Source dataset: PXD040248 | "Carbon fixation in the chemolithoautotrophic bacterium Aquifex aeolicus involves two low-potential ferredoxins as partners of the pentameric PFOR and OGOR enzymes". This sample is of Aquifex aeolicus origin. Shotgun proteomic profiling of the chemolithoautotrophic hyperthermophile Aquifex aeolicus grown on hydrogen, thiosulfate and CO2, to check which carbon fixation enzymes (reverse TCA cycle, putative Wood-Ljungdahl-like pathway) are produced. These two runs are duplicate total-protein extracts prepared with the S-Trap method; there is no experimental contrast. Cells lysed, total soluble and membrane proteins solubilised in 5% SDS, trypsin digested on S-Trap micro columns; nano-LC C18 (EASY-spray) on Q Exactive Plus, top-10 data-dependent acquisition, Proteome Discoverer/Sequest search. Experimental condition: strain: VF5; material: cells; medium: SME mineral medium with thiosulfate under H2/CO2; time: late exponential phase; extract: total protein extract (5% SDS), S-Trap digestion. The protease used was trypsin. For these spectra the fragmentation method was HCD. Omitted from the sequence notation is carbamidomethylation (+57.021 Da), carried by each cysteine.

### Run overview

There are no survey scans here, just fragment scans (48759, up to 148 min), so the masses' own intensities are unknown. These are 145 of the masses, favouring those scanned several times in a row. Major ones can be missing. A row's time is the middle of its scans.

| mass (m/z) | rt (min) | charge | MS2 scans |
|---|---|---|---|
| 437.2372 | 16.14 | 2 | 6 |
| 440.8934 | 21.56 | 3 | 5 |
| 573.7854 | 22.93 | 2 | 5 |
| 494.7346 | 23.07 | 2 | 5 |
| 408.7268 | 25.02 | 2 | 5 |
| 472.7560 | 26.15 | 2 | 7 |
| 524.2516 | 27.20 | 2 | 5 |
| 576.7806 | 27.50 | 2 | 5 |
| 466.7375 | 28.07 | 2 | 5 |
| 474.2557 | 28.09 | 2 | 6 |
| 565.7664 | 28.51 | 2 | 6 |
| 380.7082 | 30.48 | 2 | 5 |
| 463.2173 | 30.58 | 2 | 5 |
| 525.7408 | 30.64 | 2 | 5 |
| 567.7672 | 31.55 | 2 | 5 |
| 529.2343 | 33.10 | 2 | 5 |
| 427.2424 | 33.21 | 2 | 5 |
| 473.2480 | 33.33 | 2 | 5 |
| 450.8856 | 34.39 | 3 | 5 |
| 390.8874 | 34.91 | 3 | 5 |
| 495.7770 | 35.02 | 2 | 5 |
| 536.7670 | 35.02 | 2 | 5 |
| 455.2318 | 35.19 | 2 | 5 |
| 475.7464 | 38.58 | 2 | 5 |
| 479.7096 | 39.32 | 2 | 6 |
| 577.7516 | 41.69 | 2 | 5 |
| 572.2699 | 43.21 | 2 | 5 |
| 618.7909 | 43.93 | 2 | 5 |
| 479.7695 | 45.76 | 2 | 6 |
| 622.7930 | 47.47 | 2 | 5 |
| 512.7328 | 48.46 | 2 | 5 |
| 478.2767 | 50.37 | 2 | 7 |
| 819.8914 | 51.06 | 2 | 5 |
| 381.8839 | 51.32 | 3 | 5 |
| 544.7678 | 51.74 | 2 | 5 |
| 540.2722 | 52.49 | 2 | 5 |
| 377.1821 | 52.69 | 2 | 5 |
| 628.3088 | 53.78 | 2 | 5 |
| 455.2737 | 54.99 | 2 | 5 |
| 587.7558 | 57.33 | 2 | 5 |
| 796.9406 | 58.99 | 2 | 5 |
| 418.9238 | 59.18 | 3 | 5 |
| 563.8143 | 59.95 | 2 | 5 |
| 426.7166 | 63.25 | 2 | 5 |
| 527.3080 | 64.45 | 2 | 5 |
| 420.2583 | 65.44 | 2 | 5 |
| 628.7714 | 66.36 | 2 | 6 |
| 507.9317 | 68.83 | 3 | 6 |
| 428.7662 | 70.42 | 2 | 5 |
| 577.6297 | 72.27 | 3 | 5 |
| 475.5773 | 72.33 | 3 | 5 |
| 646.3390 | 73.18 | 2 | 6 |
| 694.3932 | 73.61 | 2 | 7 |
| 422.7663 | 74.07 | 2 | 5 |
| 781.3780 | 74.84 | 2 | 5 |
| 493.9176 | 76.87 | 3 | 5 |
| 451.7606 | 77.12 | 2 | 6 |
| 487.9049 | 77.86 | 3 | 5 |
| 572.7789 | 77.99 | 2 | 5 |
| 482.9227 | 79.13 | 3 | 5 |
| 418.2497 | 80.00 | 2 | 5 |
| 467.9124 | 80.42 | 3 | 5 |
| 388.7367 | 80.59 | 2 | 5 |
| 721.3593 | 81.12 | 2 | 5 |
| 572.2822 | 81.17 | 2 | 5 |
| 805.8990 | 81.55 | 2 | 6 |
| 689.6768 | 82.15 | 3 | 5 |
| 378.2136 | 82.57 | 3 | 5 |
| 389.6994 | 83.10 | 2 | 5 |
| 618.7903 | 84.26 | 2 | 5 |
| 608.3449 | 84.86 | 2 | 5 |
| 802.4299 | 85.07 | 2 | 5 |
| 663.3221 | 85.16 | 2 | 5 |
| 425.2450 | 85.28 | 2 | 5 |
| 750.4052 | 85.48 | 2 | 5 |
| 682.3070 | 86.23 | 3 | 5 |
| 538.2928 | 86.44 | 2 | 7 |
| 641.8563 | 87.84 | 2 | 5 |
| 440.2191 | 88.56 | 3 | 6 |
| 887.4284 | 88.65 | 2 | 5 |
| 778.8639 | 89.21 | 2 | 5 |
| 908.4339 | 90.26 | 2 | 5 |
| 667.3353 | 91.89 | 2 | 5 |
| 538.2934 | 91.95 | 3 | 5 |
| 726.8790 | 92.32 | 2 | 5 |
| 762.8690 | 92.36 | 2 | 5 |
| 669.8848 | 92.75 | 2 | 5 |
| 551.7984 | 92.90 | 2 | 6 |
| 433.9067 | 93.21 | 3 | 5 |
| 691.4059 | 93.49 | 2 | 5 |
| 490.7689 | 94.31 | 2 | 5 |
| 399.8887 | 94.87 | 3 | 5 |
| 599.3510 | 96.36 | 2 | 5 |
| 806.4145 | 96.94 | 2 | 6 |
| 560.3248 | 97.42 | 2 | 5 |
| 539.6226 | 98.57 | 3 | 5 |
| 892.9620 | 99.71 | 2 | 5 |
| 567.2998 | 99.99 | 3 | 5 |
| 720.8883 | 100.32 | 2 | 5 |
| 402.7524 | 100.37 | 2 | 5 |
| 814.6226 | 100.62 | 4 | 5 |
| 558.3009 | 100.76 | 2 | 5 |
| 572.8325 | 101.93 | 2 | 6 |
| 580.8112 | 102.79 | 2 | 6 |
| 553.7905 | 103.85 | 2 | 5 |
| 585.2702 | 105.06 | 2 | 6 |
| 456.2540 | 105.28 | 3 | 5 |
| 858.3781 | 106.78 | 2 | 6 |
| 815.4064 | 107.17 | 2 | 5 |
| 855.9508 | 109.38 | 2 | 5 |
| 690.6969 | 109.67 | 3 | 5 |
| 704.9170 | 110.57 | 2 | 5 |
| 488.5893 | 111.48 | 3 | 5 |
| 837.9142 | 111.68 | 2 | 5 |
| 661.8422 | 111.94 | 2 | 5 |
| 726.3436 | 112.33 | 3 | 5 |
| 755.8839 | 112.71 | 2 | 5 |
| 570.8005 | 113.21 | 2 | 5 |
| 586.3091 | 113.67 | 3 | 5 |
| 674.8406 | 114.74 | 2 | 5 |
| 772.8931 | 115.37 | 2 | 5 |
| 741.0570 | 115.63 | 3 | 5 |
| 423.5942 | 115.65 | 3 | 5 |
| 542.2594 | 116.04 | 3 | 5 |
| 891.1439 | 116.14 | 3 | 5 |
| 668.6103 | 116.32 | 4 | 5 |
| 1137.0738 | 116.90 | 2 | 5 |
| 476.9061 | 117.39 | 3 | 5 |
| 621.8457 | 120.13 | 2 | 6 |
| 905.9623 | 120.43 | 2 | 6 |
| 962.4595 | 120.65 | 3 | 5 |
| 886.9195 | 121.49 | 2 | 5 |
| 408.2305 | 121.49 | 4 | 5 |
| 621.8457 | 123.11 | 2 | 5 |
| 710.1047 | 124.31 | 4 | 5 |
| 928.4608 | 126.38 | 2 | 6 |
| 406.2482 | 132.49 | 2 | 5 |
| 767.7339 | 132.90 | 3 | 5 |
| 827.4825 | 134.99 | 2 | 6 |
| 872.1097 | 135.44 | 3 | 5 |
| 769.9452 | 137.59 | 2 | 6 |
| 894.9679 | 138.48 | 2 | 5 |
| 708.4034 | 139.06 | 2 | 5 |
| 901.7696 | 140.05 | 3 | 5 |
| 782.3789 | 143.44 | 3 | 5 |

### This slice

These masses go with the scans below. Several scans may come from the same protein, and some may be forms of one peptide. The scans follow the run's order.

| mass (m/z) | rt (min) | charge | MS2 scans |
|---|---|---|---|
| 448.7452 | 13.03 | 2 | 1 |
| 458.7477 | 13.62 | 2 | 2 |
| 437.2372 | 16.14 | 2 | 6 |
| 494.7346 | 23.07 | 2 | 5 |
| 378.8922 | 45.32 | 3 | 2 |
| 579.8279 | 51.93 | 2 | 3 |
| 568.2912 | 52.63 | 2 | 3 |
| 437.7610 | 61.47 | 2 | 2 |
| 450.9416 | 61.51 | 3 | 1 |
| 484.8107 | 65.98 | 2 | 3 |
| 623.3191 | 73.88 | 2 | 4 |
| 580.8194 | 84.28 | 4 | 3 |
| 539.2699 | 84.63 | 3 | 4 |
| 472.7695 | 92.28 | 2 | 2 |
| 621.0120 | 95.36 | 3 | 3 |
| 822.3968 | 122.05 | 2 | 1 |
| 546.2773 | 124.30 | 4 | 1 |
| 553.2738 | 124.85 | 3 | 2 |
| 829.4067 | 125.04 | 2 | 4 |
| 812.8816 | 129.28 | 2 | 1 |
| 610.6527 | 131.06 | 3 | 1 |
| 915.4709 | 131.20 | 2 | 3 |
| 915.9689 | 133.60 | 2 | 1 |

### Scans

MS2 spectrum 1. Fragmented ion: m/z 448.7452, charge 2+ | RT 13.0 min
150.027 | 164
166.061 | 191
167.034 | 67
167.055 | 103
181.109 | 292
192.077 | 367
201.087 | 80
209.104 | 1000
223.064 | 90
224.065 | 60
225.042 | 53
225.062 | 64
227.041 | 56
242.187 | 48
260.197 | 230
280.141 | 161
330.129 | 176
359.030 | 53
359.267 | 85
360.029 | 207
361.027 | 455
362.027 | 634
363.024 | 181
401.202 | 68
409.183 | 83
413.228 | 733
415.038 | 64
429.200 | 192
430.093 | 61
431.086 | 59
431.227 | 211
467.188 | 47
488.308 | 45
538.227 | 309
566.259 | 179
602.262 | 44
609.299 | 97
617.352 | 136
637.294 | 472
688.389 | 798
Assigned peaks: a2 at 181.11, internal AE at 201.09, b2 at 209.10, y2-H2O at 242.19, y2 at 260.20, b3 at 280.14, internal AEE at 330.13, y3 at 359.27, b4 at 409.18, y7 2+ at 413.23, internal AEEV at 429.20, internal HAEE at 467.19, y4 at 488.31, b5 at 538.23, a6 at 609.30, y5 at 617.35, b6 at 637.29, y6 at 688.39
Suggested sequence: AHAEEVIK
Confidence: firm, 99%
From: CoA-binding domain-containing protein (aq_1869, O67717)

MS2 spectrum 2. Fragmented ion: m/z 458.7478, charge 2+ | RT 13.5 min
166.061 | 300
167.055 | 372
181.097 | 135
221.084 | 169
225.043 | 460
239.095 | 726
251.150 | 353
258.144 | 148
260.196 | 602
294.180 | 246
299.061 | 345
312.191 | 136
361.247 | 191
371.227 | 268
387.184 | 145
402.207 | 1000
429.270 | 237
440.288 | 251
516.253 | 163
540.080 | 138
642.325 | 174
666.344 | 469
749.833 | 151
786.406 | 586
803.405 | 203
Assigned peaks: b2 at 251.15, y2-NH3 at 258.14, y6 2+ at 402.21, b5 at 642.33, y5 at 666.34, y6 at 803.41
Suggested sequence: IHEYVQK
Confidence: good, 85%
From: C4-type zinc ribbon domain-containing protein (aq_1223, O67273)

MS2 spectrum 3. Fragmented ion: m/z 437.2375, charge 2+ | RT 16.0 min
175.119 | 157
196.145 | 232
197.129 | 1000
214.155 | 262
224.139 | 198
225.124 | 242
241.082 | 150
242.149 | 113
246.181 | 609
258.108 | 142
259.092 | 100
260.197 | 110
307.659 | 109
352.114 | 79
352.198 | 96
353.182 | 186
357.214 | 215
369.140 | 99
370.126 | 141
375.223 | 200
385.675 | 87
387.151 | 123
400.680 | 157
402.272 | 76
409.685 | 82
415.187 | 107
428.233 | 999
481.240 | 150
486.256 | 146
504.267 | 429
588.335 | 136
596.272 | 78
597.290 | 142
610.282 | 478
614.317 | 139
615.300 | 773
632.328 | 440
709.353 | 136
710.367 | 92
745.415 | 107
Assigned peaks: a2 at 214.16, b2-H2O at 224.14, b2-NH3 at 225.12, internal EE-H2O at 241.08, b2 at 242.15, y2 at 246.18, internal QE at 258.11, internal EE at 259.09, y5-H2O 2+ at 307.66, b3-H2O at 352.20, b3-NH3 at 353.18, y3-H2O at 357.21, internal QEE-H2O at 369.14, y3 at 375.22, internal QEE at 387.15, parent-H2O 2+ at 428.23, b4-H2O at 481.24, y4-H2O at 486.26, y4 at 504.27, b5-H2O at 610.28, y5-H2O at 614.32, y5-NH3 at 615.30, y5 at 632.33, b6-H2O at 709.35, y6 at 745.42
Suggested sequence: QLQEEVK
Confidence: firm, 99%
From: C4-type zinc ribbon domain-containing protein (aq_1223, O67273)

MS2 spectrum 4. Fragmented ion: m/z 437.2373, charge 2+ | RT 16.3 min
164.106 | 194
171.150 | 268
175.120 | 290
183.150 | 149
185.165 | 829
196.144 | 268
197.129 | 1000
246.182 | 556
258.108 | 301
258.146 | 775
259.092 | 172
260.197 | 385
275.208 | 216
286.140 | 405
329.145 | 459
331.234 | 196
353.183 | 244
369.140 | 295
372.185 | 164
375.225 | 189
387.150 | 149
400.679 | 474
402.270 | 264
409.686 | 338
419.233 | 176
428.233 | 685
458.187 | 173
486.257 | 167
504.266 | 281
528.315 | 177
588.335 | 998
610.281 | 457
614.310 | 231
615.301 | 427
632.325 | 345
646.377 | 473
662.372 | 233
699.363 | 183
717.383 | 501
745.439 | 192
The same precursor as scan 3 and at about the same time. Recurring here: scan 3's y2, y3, y4 and y5.
Assigned peaks: y2 at 246.18, b3-NH3 at 353.18, internal QEE-H2O at 369.14, y3 at 375.23, internal QEE at 387.15, parent-H2O 2+ at 428.23, y4-H2O at 486.26, y4 at 504.27, b5-H2O at 610.28, y5-H2O at 614.31, y5-NH3 at 615.30, y5 at 632.33
Suggested sequence: QLQEEVK
Confidence: good, 95%
From: C4-type zinc ribbon domain-containing protein (aq_1223, O67273)

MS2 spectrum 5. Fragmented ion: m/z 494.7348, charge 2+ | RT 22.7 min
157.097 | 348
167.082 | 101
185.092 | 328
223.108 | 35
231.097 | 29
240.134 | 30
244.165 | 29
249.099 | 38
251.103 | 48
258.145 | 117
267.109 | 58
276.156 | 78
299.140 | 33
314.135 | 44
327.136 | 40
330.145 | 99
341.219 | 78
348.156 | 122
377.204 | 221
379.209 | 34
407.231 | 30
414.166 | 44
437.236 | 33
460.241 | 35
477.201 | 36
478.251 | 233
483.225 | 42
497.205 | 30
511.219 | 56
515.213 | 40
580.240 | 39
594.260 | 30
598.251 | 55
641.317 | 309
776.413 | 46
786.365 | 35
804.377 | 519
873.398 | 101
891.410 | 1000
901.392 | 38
Assigned peaks: a2 at 157.10, b2-H2O at 167.08, b2 at 185.09, internal SY-CO at 223.11, internal TE at 231.10, internal SY at 251.10, y2-H2O at 258.15, y2 at 276.16, internal YY-CO at 299.14, internal YY at 327.14, b3-H2O at 330.15, b3 at 348.16, y3 at 377.20, internal SYY at 414.17, y4-H2O at 460.24, y4 at 478.25, a4 at 483.23, b4 at 511.22, internal SYYT at 515.21, b5-H2O at 594.26, y5 at 641.32, y6-H2O at 786.37, y6 at 804.38, y7-H2O at 873.40, y7 at 891.41
Suggested sequence: PSYYTTEK
Confidence: firm, 99%
From: CoA-binding domain-containing protein (aq_1869, O67717)

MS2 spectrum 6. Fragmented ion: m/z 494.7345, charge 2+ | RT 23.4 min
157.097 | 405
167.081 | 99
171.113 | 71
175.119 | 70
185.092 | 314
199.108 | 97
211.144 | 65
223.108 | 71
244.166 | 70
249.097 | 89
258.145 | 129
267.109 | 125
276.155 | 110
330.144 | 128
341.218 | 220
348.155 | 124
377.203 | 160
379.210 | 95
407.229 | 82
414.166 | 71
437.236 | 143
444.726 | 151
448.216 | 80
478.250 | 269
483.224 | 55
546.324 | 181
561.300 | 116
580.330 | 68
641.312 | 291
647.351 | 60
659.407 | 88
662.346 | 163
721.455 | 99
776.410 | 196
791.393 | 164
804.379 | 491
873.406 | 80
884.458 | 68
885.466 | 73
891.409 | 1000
The same precursor as scan 5. Shared peaks include scan 5's b2, b3, y2, y3, y4, y5, y6 and y7.
Assigned peaks: a2 at 157.10, b2-H2O at 167.08, b2 at 185.09, y2-H2O at 258.15, y2 at 276.16, b3-H2O at 330.14, b3 at 348.16, y3 at 377.20, internal SYY at 414.17, y4 at 478.25, y5 at 641.31, y6 at 804.38, y7-H2O at 873.41, y7 at 891.41
Suggested sequence: PSYYTTEK
Confidence: firm, 99%
From: CoA-binding domain-containing protein (aq_1869, O67717)

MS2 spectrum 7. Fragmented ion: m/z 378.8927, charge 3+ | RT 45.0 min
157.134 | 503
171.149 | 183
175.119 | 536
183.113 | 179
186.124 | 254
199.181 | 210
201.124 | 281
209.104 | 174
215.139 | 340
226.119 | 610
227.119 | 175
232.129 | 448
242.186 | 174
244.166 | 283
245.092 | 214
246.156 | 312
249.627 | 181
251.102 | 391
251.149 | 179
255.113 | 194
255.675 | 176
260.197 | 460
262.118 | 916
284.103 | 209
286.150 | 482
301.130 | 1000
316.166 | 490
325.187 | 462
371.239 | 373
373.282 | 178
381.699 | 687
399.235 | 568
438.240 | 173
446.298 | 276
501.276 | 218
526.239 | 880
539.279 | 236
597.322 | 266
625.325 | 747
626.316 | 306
Assigned peaks: y2-H2O at 242.19, y4 2+ at 255.68, y2 at 260.20, b2 at 286.15, a3 at 371.24, y3 at 373.28, b6 2+ at 381.70, b3 at 399.24, b7 2+ at 438.24, b5 at 625.33
Suggested sequence: REIPEHLLK
Confidence: firm, 99%
From: C4-type zinc ribbon domain-containing protein (aq_1223, O67273)

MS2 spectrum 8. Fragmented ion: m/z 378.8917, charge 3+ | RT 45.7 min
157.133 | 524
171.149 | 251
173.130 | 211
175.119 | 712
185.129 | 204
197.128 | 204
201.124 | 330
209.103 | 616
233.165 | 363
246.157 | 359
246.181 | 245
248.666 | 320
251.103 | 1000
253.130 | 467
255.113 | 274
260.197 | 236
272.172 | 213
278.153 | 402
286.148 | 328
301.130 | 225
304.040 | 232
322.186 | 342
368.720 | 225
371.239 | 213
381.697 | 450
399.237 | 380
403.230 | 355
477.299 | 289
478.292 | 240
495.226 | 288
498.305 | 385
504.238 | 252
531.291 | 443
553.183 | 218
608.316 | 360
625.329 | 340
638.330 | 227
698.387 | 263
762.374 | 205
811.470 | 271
The same precursor as scan 7. Shared peaks include scan 7's b2, b3, b5, b6 2+ and y2.
Assigned peaks: y2 at 260.20, b2 at 286.15, y6 2+ at 368.72, a3 at 371.24, b6 2+ at 381.70, b3 at 399.24, b5 at 625.33
Suggested sequence: REIPEHLLK
Confidence: good, 95%
From: C4-type zinc ribbon domain-containing protein (aq_1223, O67273)

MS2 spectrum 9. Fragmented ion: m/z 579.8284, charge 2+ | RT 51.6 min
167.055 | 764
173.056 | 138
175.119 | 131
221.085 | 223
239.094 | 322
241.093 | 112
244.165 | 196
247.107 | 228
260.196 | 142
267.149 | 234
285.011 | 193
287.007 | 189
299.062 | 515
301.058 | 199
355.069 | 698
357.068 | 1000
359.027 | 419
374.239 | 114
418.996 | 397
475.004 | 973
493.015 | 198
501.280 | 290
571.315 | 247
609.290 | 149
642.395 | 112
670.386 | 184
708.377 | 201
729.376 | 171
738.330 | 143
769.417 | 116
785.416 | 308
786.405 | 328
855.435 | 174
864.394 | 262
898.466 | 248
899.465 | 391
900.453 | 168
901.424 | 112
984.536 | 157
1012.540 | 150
Assigned peaks: y2 at 260.20, y3 at 374.24, parent-NH3 2+ at 571.32, b6 at 785.42, y8-H2O at 984.54, b8 at 1012.54
Suggested sequence: RKEELENLK
Confidence: tentative, 60%
From: C4-type zinc ribbon domain-containing protein (aq_1223, O67273), if the peptide is right

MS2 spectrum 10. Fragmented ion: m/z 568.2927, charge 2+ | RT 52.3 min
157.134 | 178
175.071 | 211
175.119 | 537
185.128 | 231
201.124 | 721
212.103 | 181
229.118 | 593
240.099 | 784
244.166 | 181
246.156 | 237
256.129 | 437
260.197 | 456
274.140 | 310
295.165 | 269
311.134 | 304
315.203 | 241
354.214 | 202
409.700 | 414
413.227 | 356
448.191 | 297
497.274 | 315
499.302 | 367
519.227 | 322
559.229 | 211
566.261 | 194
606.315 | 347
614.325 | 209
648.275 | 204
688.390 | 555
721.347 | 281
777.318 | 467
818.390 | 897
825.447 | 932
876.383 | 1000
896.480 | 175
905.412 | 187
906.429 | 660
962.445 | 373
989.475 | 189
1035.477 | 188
Relative to scan 1, the neutral mass is about 239.09 Da heavier. The peaks in common include that scan's y2, y6 and y7 2+. Moved by the same mass: scan 1's b2 to 448.19 (b4 here), b3 to 519.23 (b5 here), b4 to 648.28 (b6 here), b5 to 777.32 (b7 here), b6 to 876.38 (b8 here).
Assigned peaks: internal EV-CO at 201.12, a2 at 212.10, internal EV at 229.12, b2 at 240.10, y2 at 260.20, b3 at 311.13, y7 2+ at 413.23, b4 at 448.19, y9 2+ at 497.27, b5 at 519.23, b6 at 648.28, y6 at 688.39, b7 at 777.32, y7 at 825.45, b8 at 876.38, y8 at 896.48, b9 at 989.48
Suggested sequence: [Formyl]-NPAHAEEVIK
Confidence: fair, 75%
From: CoA-binding domain-containing protein (aq_1869, O67717), if the peptide is right

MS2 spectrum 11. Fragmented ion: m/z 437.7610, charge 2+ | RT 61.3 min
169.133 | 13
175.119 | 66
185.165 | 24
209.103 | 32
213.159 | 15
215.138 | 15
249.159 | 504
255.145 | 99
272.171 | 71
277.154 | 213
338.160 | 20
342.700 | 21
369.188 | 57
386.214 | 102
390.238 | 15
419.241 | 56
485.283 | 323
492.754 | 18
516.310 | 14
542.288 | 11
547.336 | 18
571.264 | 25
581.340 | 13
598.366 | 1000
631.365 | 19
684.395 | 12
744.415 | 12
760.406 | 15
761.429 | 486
Assigned peaks: y1 at 175.12, internal LV-CO at 185.17, internal LV at 213.16, a2 at 249.16, y2-NH3 at 255.15, y2 at 272.17, b2 at 277.15, y3-NH3 at 369.19, y3 at 386.21, b3 at 390.24, y4 at 485.28, y5-NH3 at 581.34, y5 at 598.37, y6 at 761.43
Suggested sequence: IYLVNPR
Confidence: firm, 99%
From: CoA-binding domain-containing protein (aq_1869, O67717)
Probably mixed in: HAFTNPVANDHKPFR (4+, m/z 438.47): b2 at 209.10, y3 at 419.24, y4 at 547.34, b5 at 571.26, y5 at 684.40

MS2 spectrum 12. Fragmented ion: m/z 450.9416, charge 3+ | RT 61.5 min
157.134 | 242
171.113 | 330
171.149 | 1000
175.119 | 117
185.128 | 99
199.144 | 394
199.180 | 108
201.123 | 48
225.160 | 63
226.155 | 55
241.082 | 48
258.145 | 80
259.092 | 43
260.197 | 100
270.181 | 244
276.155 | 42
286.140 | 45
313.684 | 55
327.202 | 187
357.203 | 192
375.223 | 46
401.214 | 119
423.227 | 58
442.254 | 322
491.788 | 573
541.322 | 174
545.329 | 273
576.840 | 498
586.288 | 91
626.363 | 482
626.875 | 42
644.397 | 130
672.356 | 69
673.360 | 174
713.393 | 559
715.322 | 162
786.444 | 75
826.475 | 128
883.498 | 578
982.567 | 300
Assigned peaks: internal VA at 171.11, a2 at 171.15, y1 at 175.12, b2 at 199.14, internal IS at 201.12, internal PK at 226.16, internal GIS at 258.15, b3 at 270.18, y5 2+ at 313.68, internal AVVG at 327.20, y6 2+ at 357.20, y3 at 401.21, y8 2+ at 442.25, y9 2+ at 491.79, y10 2+ at 541.32, y11 2+ at 576.84, y5 at 626.36, y6 at 713.39, y7 at 826.48, y8 at 883.50, y9 at 982.57
Suggested sequence: VVAVVGISPKPER
Confidence: firm, 99%
From: CoA-binding domain-containing protein (aq_1869, O67717)

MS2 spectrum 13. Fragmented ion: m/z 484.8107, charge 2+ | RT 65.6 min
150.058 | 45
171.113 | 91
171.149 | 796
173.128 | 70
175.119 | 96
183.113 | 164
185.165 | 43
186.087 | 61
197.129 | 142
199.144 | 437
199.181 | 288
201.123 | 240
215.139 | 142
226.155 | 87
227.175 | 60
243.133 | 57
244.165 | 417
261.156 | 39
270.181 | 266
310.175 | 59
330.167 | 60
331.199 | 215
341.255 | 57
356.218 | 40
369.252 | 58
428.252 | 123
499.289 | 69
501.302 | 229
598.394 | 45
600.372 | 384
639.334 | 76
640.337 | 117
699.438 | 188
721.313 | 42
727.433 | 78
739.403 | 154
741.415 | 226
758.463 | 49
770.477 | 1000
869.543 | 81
Against scan 12, the neutral mass is about 382.20 Da lighter. Recurring here: scan 12's b2 and b3. Shifted by that mass: that scan's y5 to 244.17 (y2 here), y6 to 331.20 (y3 here), y8 to 501.30 (y5 here), y9 to 600.37 (y6 here).
Assigned peaks: internal VA at 171.11, a2 at 171.15, internal IS-CO at 173.13, internal IS-H2O at 183.11, b2 at 199.14, internal IS at 201.12, y2-H2O at 226.16, y2 at 244.17, b3 at 270.18, y3 at 331.20, a4 at 341.26, b4 at 369.25, y5 at 501.30, y6 at 600.37, y7 at 699.44, y8 at 770.48, y9 at 869.54
Suggested sequence: VVAVVGISPK
Confidence: firm, 99%
From: CoA-binding domain-containing protein (aq_1869, O67717)

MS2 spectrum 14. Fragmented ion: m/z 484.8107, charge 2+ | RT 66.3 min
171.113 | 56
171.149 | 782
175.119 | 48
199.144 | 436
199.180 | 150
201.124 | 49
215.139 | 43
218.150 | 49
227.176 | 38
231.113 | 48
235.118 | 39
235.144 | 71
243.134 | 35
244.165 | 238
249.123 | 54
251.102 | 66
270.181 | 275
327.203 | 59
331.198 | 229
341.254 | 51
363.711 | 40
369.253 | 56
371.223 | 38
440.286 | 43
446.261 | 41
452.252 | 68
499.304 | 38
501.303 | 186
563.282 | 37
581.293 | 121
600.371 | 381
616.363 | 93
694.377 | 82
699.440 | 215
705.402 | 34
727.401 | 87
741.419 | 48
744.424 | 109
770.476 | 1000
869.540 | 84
Same precursor as scan 13. The peaks in common include that scan's b4, y2, y3, y5, y6, y7, y8 and y9.
Assigned peaks: internal VA at 171.11, a2 at 171.15, b2 at 199.14, internal IS at 201.12, y2 at 244.17, b3 at 270.18, internal AVVG at 327.20, y3 at 331.20, a4 at 341.25, b4 at 369.25, y5 at 501.30, y6 at 600.37, y7 at 699.44, y8 at 770.48, y9 at 869.54
Suggested sequence: VVAVVGISPK
Confidence: firm, 99%
From: CoA-binding domain-containing protein (aq_1869, O67717)

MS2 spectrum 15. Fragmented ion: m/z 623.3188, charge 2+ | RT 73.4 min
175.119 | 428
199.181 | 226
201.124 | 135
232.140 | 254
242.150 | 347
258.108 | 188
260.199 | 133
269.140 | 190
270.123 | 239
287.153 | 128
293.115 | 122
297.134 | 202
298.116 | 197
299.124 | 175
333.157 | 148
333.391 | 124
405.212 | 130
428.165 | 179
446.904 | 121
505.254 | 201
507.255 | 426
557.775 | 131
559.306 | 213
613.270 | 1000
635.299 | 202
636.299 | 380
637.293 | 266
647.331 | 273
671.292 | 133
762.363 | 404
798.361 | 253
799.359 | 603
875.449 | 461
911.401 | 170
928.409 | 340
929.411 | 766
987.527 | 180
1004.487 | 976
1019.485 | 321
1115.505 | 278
Assigned peaks: y1 at 175.12, b2 at 242.15, y3 at 405.21, y9-H2O 2+ at 557.78, y5 at 647.33, y6 at 762.36, y7 at 875.45, y8 at 1004.49
Suggested sequence: IQEIDLETER
Confidence: firm, 99%
From: C4-type zinc ribbon domain-containing protein (aq_1223, O67273)

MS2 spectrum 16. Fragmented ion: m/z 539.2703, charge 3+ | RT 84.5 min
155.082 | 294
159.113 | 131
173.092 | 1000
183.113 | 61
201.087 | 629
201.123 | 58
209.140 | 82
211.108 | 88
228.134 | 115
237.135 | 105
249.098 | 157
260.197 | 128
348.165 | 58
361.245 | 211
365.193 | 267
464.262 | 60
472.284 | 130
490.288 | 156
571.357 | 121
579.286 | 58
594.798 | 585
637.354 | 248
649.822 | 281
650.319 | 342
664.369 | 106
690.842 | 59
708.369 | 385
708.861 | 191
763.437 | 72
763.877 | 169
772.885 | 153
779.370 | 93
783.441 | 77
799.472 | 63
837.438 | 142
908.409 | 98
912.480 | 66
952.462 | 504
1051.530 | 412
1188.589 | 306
Assigned peaks: a2 at 173.09, b2 at 201.09, internal VQ at 228.13, y4-NH3 2+ at 237.14, y2 at 260.20, y3 at 361.25, internal VQH at 365.19, internal VQHV at 464.26, y4 at 490.29, y10 2+ at 594.80, y5 at 637.35, y11-H2O 2+ at 649.82, y11-NH3 2+ at 650.32, y13-H2O 2+ at 763.88, y13 2+ at 772.89, b7 at 779.37, y7 at 837.44, b8 at 908.41, y8 at 952.46, y9 at 1051.53, y10 at 1188.59
Suggested sequence: AEVQHVDEAFETLK
Confidence: firm, 99%
From: CoA-binding domain-containing protein (aq_1869, O67717)

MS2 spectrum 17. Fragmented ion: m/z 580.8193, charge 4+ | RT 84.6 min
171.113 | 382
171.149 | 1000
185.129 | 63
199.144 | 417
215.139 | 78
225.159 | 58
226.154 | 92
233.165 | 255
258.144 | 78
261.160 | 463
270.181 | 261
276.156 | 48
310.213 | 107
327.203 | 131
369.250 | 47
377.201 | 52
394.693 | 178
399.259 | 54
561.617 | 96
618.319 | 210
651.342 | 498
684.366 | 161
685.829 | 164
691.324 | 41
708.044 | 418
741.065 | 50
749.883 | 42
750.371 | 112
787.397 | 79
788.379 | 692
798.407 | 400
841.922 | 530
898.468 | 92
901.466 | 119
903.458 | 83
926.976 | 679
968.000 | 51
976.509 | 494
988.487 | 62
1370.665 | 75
Compared with scan 12, the neutral mass is about 969.45 Da heavier. The peaks in common include scan 12's b2 and b3. Shifted by that mass, divided by the ion's charge: scan 12's y3 to 1370.67 (y11 here), y5 2+ to 798.41 (y13 2+ here), y6 2+ to 841.92 (y14 2+ here), y8 2+ to 926.98 (y16 2+ here), y9 2+ to 976.51 (y17 2+ here).
Assigned peaks: internal VA at 171.11, a2 at 171.15, b2 at 199.14, internal PK at 226.15, y2-H2O at 258.14, b3 at 270.18, y2 at 276.16, internal AVVG at 327.20, b4 at 369.25, y3 at 377.20, y14 3+ at 561.62, y16 3+ at 618.32, y17 3+ at 651.34, y18 3+ at 684.37, y11 2+ at 685.83, y19 3+ at 708.04, y20 3+ at 741.07, y12 2+ at 749.88, y13 2+ at 798.41, y14 2+ at 841.92, y15 2+ at 898.47, y16 2+ at 926.98, y17-NH3 2+ at 968.00, y17 2+ at 976.51, y11 at 1370.67
Suggested sequence: VVAVVGISPKPERPSYYTTEK
Confidence: firm, 99%
From: CoA-binding domain-containing protein (aq_1869, O67717)

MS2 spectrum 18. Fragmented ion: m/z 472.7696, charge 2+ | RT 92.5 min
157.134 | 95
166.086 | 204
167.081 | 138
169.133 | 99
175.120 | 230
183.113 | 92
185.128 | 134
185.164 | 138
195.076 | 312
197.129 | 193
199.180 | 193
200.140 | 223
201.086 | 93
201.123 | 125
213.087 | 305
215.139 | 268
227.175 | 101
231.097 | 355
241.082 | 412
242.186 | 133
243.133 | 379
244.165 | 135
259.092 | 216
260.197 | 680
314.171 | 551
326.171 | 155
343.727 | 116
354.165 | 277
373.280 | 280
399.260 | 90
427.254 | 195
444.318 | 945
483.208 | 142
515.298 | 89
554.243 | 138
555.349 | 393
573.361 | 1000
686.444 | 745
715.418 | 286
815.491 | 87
Assigned peaks: internal AL-CO at 157.13, internal AL at 185.13, internal LL-CO at 199.18, internal EA at 201.09, internal EL-CO at 215.14, internal LL at 227.18, a2 at 231.10, b2-H2O at 241.08, y2-H2O at 242.19, internal EL at 243.13, b2 at 259.09, y2 at 260.20, internal LEA at 314.17, y6 2+ at 343.73, b3-H2O at 354.17, y3 at 373.28, internal LEAL at 427.25, y4 at 444.32, b4-H2O at 483.21, b5-H2O at 554.24, y5-H2O at 555.35, y5 at 573.36, y6 at 686.44, y7 at 815.49
Suggested sequence: EELEALLK
Confidence: firm, 99%
From: C4-type zinc ribbon domain-containing protein (aq_1223, O67273)

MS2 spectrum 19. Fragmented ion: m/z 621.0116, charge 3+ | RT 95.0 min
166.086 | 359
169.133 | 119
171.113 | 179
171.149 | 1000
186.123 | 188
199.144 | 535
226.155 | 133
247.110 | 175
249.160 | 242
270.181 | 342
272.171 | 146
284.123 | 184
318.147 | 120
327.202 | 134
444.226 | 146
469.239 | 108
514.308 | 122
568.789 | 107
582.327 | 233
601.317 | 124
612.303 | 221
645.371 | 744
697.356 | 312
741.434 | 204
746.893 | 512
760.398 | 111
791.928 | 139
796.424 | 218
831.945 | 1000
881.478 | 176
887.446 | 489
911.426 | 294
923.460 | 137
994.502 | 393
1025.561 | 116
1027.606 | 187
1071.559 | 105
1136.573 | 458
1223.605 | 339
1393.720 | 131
Relative to scan 17, the neutral mass is about 459.24 Da lighter. Shared peaks include scan 17's b2 and b3. Shifted by that mass, divided by the ion's charge: that scan's y11 to 911.43 (y7 here), y13 2+ to 568.79 (y9 2+ here), y14 2+ to 612.30 (y10 2+ here), y16 2+ to 697.36 (y12 2+ here), y17 2+ to 746.89 (y13 2+ here).
Assigned peaks: internal VA at 171.11, a2 at 171.15, b2 at 199.14, internal PK at 226.16, b3 at 270.18, internal AVVG at 327.20, y9 2+ at 568.79, y10 2+ at 612.30, y12 2+ at 697.36, y13 2+ at 746.89, y14 2+ at 796.42, y15 2+ at 831.95, y16 2+ at 881.48, y7 at 911.43, y9 at 1136.57, y10 at 1223.61, y12 at 1393.72
Suggested sequence: VVAVVGISPKPERPSYY
Confidence: firm, 99%
From: CoA-binding domain-containing protein (aq_1869, O67717)

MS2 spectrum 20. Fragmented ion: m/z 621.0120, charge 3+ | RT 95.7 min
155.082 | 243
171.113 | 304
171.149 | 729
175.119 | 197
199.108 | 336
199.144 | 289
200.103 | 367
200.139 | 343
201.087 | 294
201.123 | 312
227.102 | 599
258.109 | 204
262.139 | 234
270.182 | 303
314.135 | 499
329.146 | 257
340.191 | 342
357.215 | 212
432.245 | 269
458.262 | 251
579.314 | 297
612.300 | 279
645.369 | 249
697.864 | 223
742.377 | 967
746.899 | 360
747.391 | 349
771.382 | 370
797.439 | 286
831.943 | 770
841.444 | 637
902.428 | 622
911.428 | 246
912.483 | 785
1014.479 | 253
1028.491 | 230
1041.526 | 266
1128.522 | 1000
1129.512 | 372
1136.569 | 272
The same precursor as scan 19. The peaks in common include that scan's b2, b3, y7, y9, y10 2+, y13 2+ and y15 2+.
Assigned peaks: a2 at 171.15, b2 at 199.14, b3 at 270.18, internal VGIS at 357.22, y10 2+ at 612.30, y13 2+ at 746.90, y15 2+ at 831.94, y7 at 911.43, y9 at 1136.57
Suggested sequence: VVAVVGISPKPERPSYY
Confidence: good, 90%
From: CoA-binding domain-containing protein (aq_1869, O67717)

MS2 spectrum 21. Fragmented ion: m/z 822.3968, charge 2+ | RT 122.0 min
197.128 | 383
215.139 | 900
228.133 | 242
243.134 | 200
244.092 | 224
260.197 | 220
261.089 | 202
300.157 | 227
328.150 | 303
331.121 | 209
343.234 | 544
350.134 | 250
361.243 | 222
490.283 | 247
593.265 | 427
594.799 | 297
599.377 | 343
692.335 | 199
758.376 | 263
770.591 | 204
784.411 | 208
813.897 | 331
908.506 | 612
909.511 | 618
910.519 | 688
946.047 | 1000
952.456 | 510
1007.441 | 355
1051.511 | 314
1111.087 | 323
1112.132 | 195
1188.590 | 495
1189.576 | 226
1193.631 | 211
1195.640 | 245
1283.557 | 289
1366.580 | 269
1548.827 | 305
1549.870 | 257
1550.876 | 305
Relative to scan 16, the neutral mass is about 27.99 Da heavier. Recurring here: scan 16's y2, y3, y4, y8, y9, y10 and y10 2+.
Assigned peaks: y2 at 260.20, a3 at 300.16, b3 at 328.15, y3-H2O at 343.23, y3 at 361.24, y4 at 490.28, b5 at 593.27, y10 2+ at 594.80, b6 at 692.34, parent-NH3 2+ at 813.90, y8 at 952.46, b9 at 1007.44, y9 at 1051.51, y10 at 1188.59, b11 at 1283.56, b12-H2O at 1366.58
Suggested sequence: [Formyl]-AEVQHVDEAFETLK
Confidence: fair, 80%
From: CoA-binding domain-containing protein (aq_1869, O67717), if the peptide is right

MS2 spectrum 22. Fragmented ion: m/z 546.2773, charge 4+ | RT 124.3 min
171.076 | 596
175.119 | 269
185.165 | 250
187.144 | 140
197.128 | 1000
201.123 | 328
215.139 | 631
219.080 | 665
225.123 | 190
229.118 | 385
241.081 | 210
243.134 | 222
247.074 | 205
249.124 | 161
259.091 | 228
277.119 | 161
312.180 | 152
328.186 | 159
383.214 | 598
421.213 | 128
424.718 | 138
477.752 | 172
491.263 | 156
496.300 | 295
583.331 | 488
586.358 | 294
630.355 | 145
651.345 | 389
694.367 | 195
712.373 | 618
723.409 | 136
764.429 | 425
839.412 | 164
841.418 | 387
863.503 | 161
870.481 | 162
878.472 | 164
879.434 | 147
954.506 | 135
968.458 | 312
Assigned peaks: y1 at 175.12, internal SI at 201.12, a2 at 215.14, b2-H2O at 225.12, internal DL at 229.12, internal EE-H2O at 241.08, b2 at 243.13, internal EE at 259.09, y2 at 312.18, y3 at 383.21, y7 2+ at 421.21, y8 2+ at 477.75, y4 at 496.30, y5 at 583.33, y6-H2O at 694.37, y6 at 712.37, y7 at 841.42, y8 at 954.51, b8-H2O at 968.46
Suggested sequence: EIEEELKDLELEESIAHR
Confidence: firm, 99%
From: C4-type zinc ribbon domain-containing protein (aq_1223, O67273)

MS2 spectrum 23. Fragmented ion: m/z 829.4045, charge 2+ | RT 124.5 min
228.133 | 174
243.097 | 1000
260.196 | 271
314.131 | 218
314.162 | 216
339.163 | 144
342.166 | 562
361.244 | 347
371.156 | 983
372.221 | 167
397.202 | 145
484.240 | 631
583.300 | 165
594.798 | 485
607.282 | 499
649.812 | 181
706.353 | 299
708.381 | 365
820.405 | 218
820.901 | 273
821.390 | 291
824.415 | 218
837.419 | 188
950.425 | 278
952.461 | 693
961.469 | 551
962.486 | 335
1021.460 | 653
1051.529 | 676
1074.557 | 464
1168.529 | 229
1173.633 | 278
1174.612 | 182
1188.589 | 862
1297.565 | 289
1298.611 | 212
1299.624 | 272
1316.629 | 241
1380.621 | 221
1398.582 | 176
Compared with scan 16, the neutral mass is about 42.01 Da heavier. Recurring here: scan 16's y2, y3, y8, y9, y10 and y10 2+. Moved by the same mass: scan 16's b2 to 243.10, b8 to 950.43.
Assigned peaks: internal VQ at 228.13, b2 at 243.10, y2 at 260.20, b3 at 342.17, y3 at 361.24, y10 2+ at 594.80, b5 at 607.28, y11-H2O 2+ at 649.81, b6 at 706.35, parent-H2O 2+ at 820.41, parent-NH3 2+ at 820.90, b8 at 950.43, y8 at 952.46, b9 at 1021.46, y9 at 1051.53, b10 at 1168.53, y10 at 1188.59, b11 at 1297.57, y11-NH3 at 1299.62, y11 at 1316.63, b12-H2O at 1380.62
Suggested sequence: [Acetyl]-AEVQHVDEAFETLK
Confidence: firm, 99%
From: CoA-binding domain-containing protein (aq_1869, O67717)

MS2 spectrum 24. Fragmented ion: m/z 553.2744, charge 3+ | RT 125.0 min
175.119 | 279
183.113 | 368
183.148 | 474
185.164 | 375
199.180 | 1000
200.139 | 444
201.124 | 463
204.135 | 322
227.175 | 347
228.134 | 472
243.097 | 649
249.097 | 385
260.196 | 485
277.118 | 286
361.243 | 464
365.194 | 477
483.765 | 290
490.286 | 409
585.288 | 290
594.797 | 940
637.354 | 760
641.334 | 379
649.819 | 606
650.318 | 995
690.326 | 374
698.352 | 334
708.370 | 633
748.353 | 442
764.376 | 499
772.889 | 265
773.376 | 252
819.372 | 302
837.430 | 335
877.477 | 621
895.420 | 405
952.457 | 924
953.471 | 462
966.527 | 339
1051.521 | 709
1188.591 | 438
Same neutral mass as scan 23, at another charge. The peaks in common include scan 23's b2, y2, y3, y8, y9, y10 and y10 2+.
Assigned peaks: internal VQ-CO at 200.14, internal VQ at 228.13, b2 at 243.10, y2 at 260.20, internal FE at 277.12, y3 at 361.24, internal VQH at 365.19, y4 at 490.29, y10 2+ at 594.80, y5 at 637.35, y11-H2O 2+ at 649.82, y11-NH3 2+ at 650.32, y12 2+ at 708.37, y13-NH3 2+ at 764.38, y13 2+ at 772.89, y7 at 837.43, y8 at 952.46, y9 at 1051.52, y10 at 1188.59
Suggested sequence: [Acetyl]-AEVQHVDEAFETLK
Confidence: firm, 99%
From: CoA-binding domain-containing protein (aq_1869, O67717)

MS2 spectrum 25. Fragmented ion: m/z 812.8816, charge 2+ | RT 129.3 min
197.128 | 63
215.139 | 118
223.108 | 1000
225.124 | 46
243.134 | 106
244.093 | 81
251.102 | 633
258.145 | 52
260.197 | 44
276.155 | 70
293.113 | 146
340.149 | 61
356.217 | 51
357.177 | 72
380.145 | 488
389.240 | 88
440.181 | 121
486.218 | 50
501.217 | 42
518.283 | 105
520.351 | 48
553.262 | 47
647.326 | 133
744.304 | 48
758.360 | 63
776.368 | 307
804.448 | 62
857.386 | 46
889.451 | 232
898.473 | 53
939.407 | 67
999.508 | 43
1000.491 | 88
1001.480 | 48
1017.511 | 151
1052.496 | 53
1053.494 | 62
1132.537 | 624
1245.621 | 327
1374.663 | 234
Assigned peaks: internal EI-CO at 215.14, a2 at 223.11, internal EI-H2O at 225.12, internal EI at 243.13, internal DQ at 244.09, b2 at 251.10, y2-H2O at 258.15, y2 at 276.16, internal YE at 293.11, internal IDQ at 357.18, b3 at 380.15, y3 at 389.24, internal EIDQ at 486.22, internal IEEE at 501.22, y4 at 518.28, y5 at 647.33, y6-H2O at 758.36, y6 at 776.37, y7 at 889.45, y8-H2O at 999.51, y8-NH3 at 1000.49, y8 at 1017.51, y9 at 1132.54, y10 at 1245.62, y11 at 1374.66
Suggested sequence: SYEIDQIEEELEK
Confidence: firm, 99%
From: C4-type zinc ribbon domain-containing protein (aq_1223, O67273)

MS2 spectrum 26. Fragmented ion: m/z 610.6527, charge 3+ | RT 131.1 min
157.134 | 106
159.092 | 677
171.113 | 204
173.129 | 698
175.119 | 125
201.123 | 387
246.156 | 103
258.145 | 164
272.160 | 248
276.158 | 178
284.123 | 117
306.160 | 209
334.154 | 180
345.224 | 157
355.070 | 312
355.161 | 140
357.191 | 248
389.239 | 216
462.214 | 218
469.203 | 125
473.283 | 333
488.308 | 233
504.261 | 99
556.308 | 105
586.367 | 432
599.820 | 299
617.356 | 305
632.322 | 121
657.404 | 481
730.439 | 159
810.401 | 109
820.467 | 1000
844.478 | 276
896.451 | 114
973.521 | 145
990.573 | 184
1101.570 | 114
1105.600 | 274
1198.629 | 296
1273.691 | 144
Assigned peaks: Imm-W at 159.09, b2 at 171.11, y2-H2O at 258.15, y2 at 276.16, internal PGAE at 355.16, b3 at 357.19, y3 at 389.24, internal WFQ at 462.21, internal PGAEN at 469.20, y4 at 488.31, b4 at 504.26, y11 2+ at 599.82, y5 at 617.36, b5 at 632.32, y6 at 730.44, y7 at 844.48, y8 at 973.52, y10 at 1101.57, y11 at 1198.63
Suggested sequence: AVWFQPGAENLEVIEK
Confidence: firm, 99%
From: CoA-binding domain-containing protein (aq_1869, O67717)

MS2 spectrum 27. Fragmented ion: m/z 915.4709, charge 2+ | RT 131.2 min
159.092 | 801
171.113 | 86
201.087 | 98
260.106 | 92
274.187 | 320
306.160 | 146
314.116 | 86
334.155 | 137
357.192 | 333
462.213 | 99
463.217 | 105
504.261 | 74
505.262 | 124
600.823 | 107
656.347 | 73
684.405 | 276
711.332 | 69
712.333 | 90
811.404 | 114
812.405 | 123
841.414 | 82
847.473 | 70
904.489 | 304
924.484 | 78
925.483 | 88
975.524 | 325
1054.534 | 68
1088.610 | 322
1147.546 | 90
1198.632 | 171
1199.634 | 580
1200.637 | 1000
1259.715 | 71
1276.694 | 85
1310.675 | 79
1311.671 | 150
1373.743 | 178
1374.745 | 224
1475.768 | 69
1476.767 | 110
Same neutral mass as scan 26, in a different charge state and at about the same time. The peaks in common include that scan's b2, b3, b4 and y11.
Assigned peaks: Imm-W at 159.09, b2 at 171.11, b3 at 357.19, internal WFQ at 462.21, b4 at 504.26, b6-NH3 at 712.33, y11 at 1198.63
Suggested sequence: AVWFQPGAENLEVIEK
Confidence: good, 90%
From: CoA-binding domain-containing protein (aq_1869, O67717)

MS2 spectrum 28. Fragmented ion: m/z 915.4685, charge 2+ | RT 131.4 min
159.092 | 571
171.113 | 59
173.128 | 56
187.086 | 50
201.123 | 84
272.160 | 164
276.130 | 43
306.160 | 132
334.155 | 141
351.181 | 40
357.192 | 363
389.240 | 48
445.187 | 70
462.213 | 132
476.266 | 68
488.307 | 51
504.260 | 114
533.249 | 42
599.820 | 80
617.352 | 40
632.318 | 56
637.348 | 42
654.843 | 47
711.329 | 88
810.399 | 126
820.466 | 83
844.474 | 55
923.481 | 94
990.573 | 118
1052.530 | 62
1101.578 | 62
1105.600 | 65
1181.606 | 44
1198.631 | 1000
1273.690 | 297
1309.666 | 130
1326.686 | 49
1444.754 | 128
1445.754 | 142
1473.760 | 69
The same precursor as scan 27 and at about the same time. Recurring here: that scan's b2, b3, b4 and y11.
Assigned peaks: Imm-W at 159.09, b2 at 171.11, internal WF-CO at 306.16, internal WF at 334.16, b3 at 357.19, y3 at 389.24, internal WFQ at 462.21, a4 at 476.27, y4 at 488.31, b4 at 504.26, y11 2+ at 599.82, y5 at 617.35, b5 at 632.32, y12-H2O 2+ at 654.84, y7 at 844.47, y10 at 1101.58, y11-NH3 at 1181.61, y11 at 1198.63, y12-NH3 at 1309.67, y12 at 1326.69, y13 at 1473.76
Suggested sequence: AVWFQPGAENLEVIEK
Confidence: good, 90%
From: CoA-binding domain-containing protein (aq_1869, O67717)

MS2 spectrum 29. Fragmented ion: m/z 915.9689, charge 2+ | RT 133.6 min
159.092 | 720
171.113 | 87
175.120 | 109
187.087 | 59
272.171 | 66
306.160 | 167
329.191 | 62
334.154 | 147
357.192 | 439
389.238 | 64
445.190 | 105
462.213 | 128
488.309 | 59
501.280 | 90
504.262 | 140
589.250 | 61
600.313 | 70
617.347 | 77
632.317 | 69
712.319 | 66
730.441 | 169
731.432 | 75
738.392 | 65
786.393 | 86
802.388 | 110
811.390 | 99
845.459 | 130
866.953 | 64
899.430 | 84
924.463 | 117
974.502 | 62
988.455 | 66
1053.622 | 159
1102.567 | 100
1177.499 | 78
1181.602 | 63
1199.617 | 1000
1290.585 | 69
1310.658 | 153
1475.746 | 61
Relative to scan 26, this peptide measures about 0.99 Da heavier. Recurring here: that scan's b2, b3, b4, b5, y3, y4, y5 and y6. Shifted by that mass, divided by the ion's charge: that scan's y7 to 845.46, y8 to 974.50, y10 to 1102.57, y11 to 1199.62, y11 2+ to 600.31.
Assigned peaks: Imm-W at 159.09, b2 at 171.11, internal WF-CO at 306.16, a3 at 329.19, internal WF at 334.15, b3 at 357.19, y3 at 389.24, internal WFQ at 462.21, y4 at 488.31, b4 at 504.26, y11 2+ at 600.31, y5 at 617.35, b5 at 632.32, y6 at 730.44, b7 at 786.39, y7 at 845.46, y8 at 974.50, y10 at 1102.57, y11-H2O at 1181.60, y11 at 1199.62, y12-NH3 at 1310.66
Suggested sequence: AVWFQPGAEN[Deamidated]LEVIEK
Confidence: firm, 98%
From: CoA-binding domain-containing protein (aq_1869, O67717)

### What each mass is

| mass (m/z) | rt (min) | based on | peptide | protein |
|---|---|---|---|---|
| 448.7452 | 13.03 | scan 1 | AHAEEVIK | CoA-binding domain-containing protein (O67717) |
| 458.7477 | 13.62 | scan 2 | IHEYVQK | C4-type zinc ribbon domain-containing protein (O67273) |
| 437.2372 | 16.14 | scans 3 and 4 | QLQEEVK | C4-type zinc ribbon domain-containing protein (O67273) |
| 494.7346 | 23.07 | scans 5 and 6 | PSYYTTEK | CoA-binding domain-containing protein (O67717) |
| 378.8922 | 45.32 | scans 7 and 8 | REIPEHLLK | C4-type zinc ribbon domain-containing protein (O67273) |
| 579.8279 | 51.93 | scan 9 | RKEELENLK (uncertain) | C4-type zinc ribbon domain-containing protein (O67273), if the peptide is right |
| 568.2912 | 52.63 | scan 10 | [Formyl]-NPAHAEEVIK (uncertain) | CoA-binding domain-containing protein (O67717), if the peptide is right |
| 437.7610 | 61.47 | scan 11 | IYLVNPR | CoA-binding domain-containing protein (O67717) |
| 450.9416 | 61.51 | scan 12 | VVAVVGISPKPER | CoA-binding domain-containing protein (O67717) |
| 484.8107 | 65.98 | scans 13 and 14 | VVAVVGISPK | CoA-binding domain-containing protein (O67717) |
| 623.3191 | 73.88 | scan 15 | IQEIDLETER | C4-type zinc ribbon domain-containing protein (O67273) |
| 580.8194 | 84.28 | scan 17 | VVAVVGISPKPERPSYYTTEK | CoA-binding domain-containing protein (O67717) |
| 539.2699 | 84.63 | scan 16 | AEVQHVDEAFETLK | CoA-binding domain-containing protein (O67717) |
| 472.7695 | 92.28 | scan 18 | EELEALLK | C4-type zinc ribbon domain-containing protein (O67273) |
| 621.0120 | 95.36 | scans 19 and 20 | VVAVVGISPKPERPSYY | CoA-binding domain-containing protein (O67717) |
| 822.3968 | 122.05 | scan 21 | [Formyl]-AEVQHVDEAFETLK (uncertain) | CoA-binding domain-containing protein (O67717), if the peptide is right |
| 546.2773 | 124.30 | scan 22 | EIEEELKDLELEESIAHR | C4-type zinc ribbon domain-containing protein (O67273) |
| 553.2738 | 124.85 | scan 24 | [Acetyl]-AEVQHVDEAFETLK | CoA-binding domain-containing protein (O67717) |
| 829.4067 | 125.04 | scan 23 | [Acetyl]-AEVQHVDEAFETLK | CoA-binding domain-containing protein (O67717) |
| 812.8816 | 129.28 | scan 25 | SYEIDQIEEELEK | C4-type zinc ribbon domain-containing protein (O67273) |
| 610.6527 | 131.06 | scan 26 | AVWFQPGAENLEVIEK | CoA-binding domain-containing protein (O67717) |
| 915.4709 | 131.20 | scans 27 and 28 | AVWFQPGAENLEVIEK | CoA-binding domain-containing protein (O67717) |
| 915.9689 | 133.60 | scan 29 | AVWFQPGAEN[Deamidated]LEVIEK | CoA-binding domain-containing protein (O67717) |

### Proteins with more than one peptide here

- Scans 1, 5, 6, 11, 12, 13, 14, 16, 17, 19, 20, 23, 24, 26, 27, 28 and 29: 9 peptides of CoA-binding domain-containing protein (aq_1869, O67717). These scans cover residues 2-15, 19-39, 48-54, 86-93 and 102-117 of its 137 residues. Scans 10 and 21 may belong here too.
- Scans 2, 3, 4, 7, 8, 15, 18, 22 and 25: 7 peptides of C4-type zinc ribbon domain-containing protein (aq_1223, O67273). These scans cover residues 12-21, 38-45, 63-69, 109-121, 139-156, 158-164 and 170-178 of its 235 residues. Scan 9 may belong here too.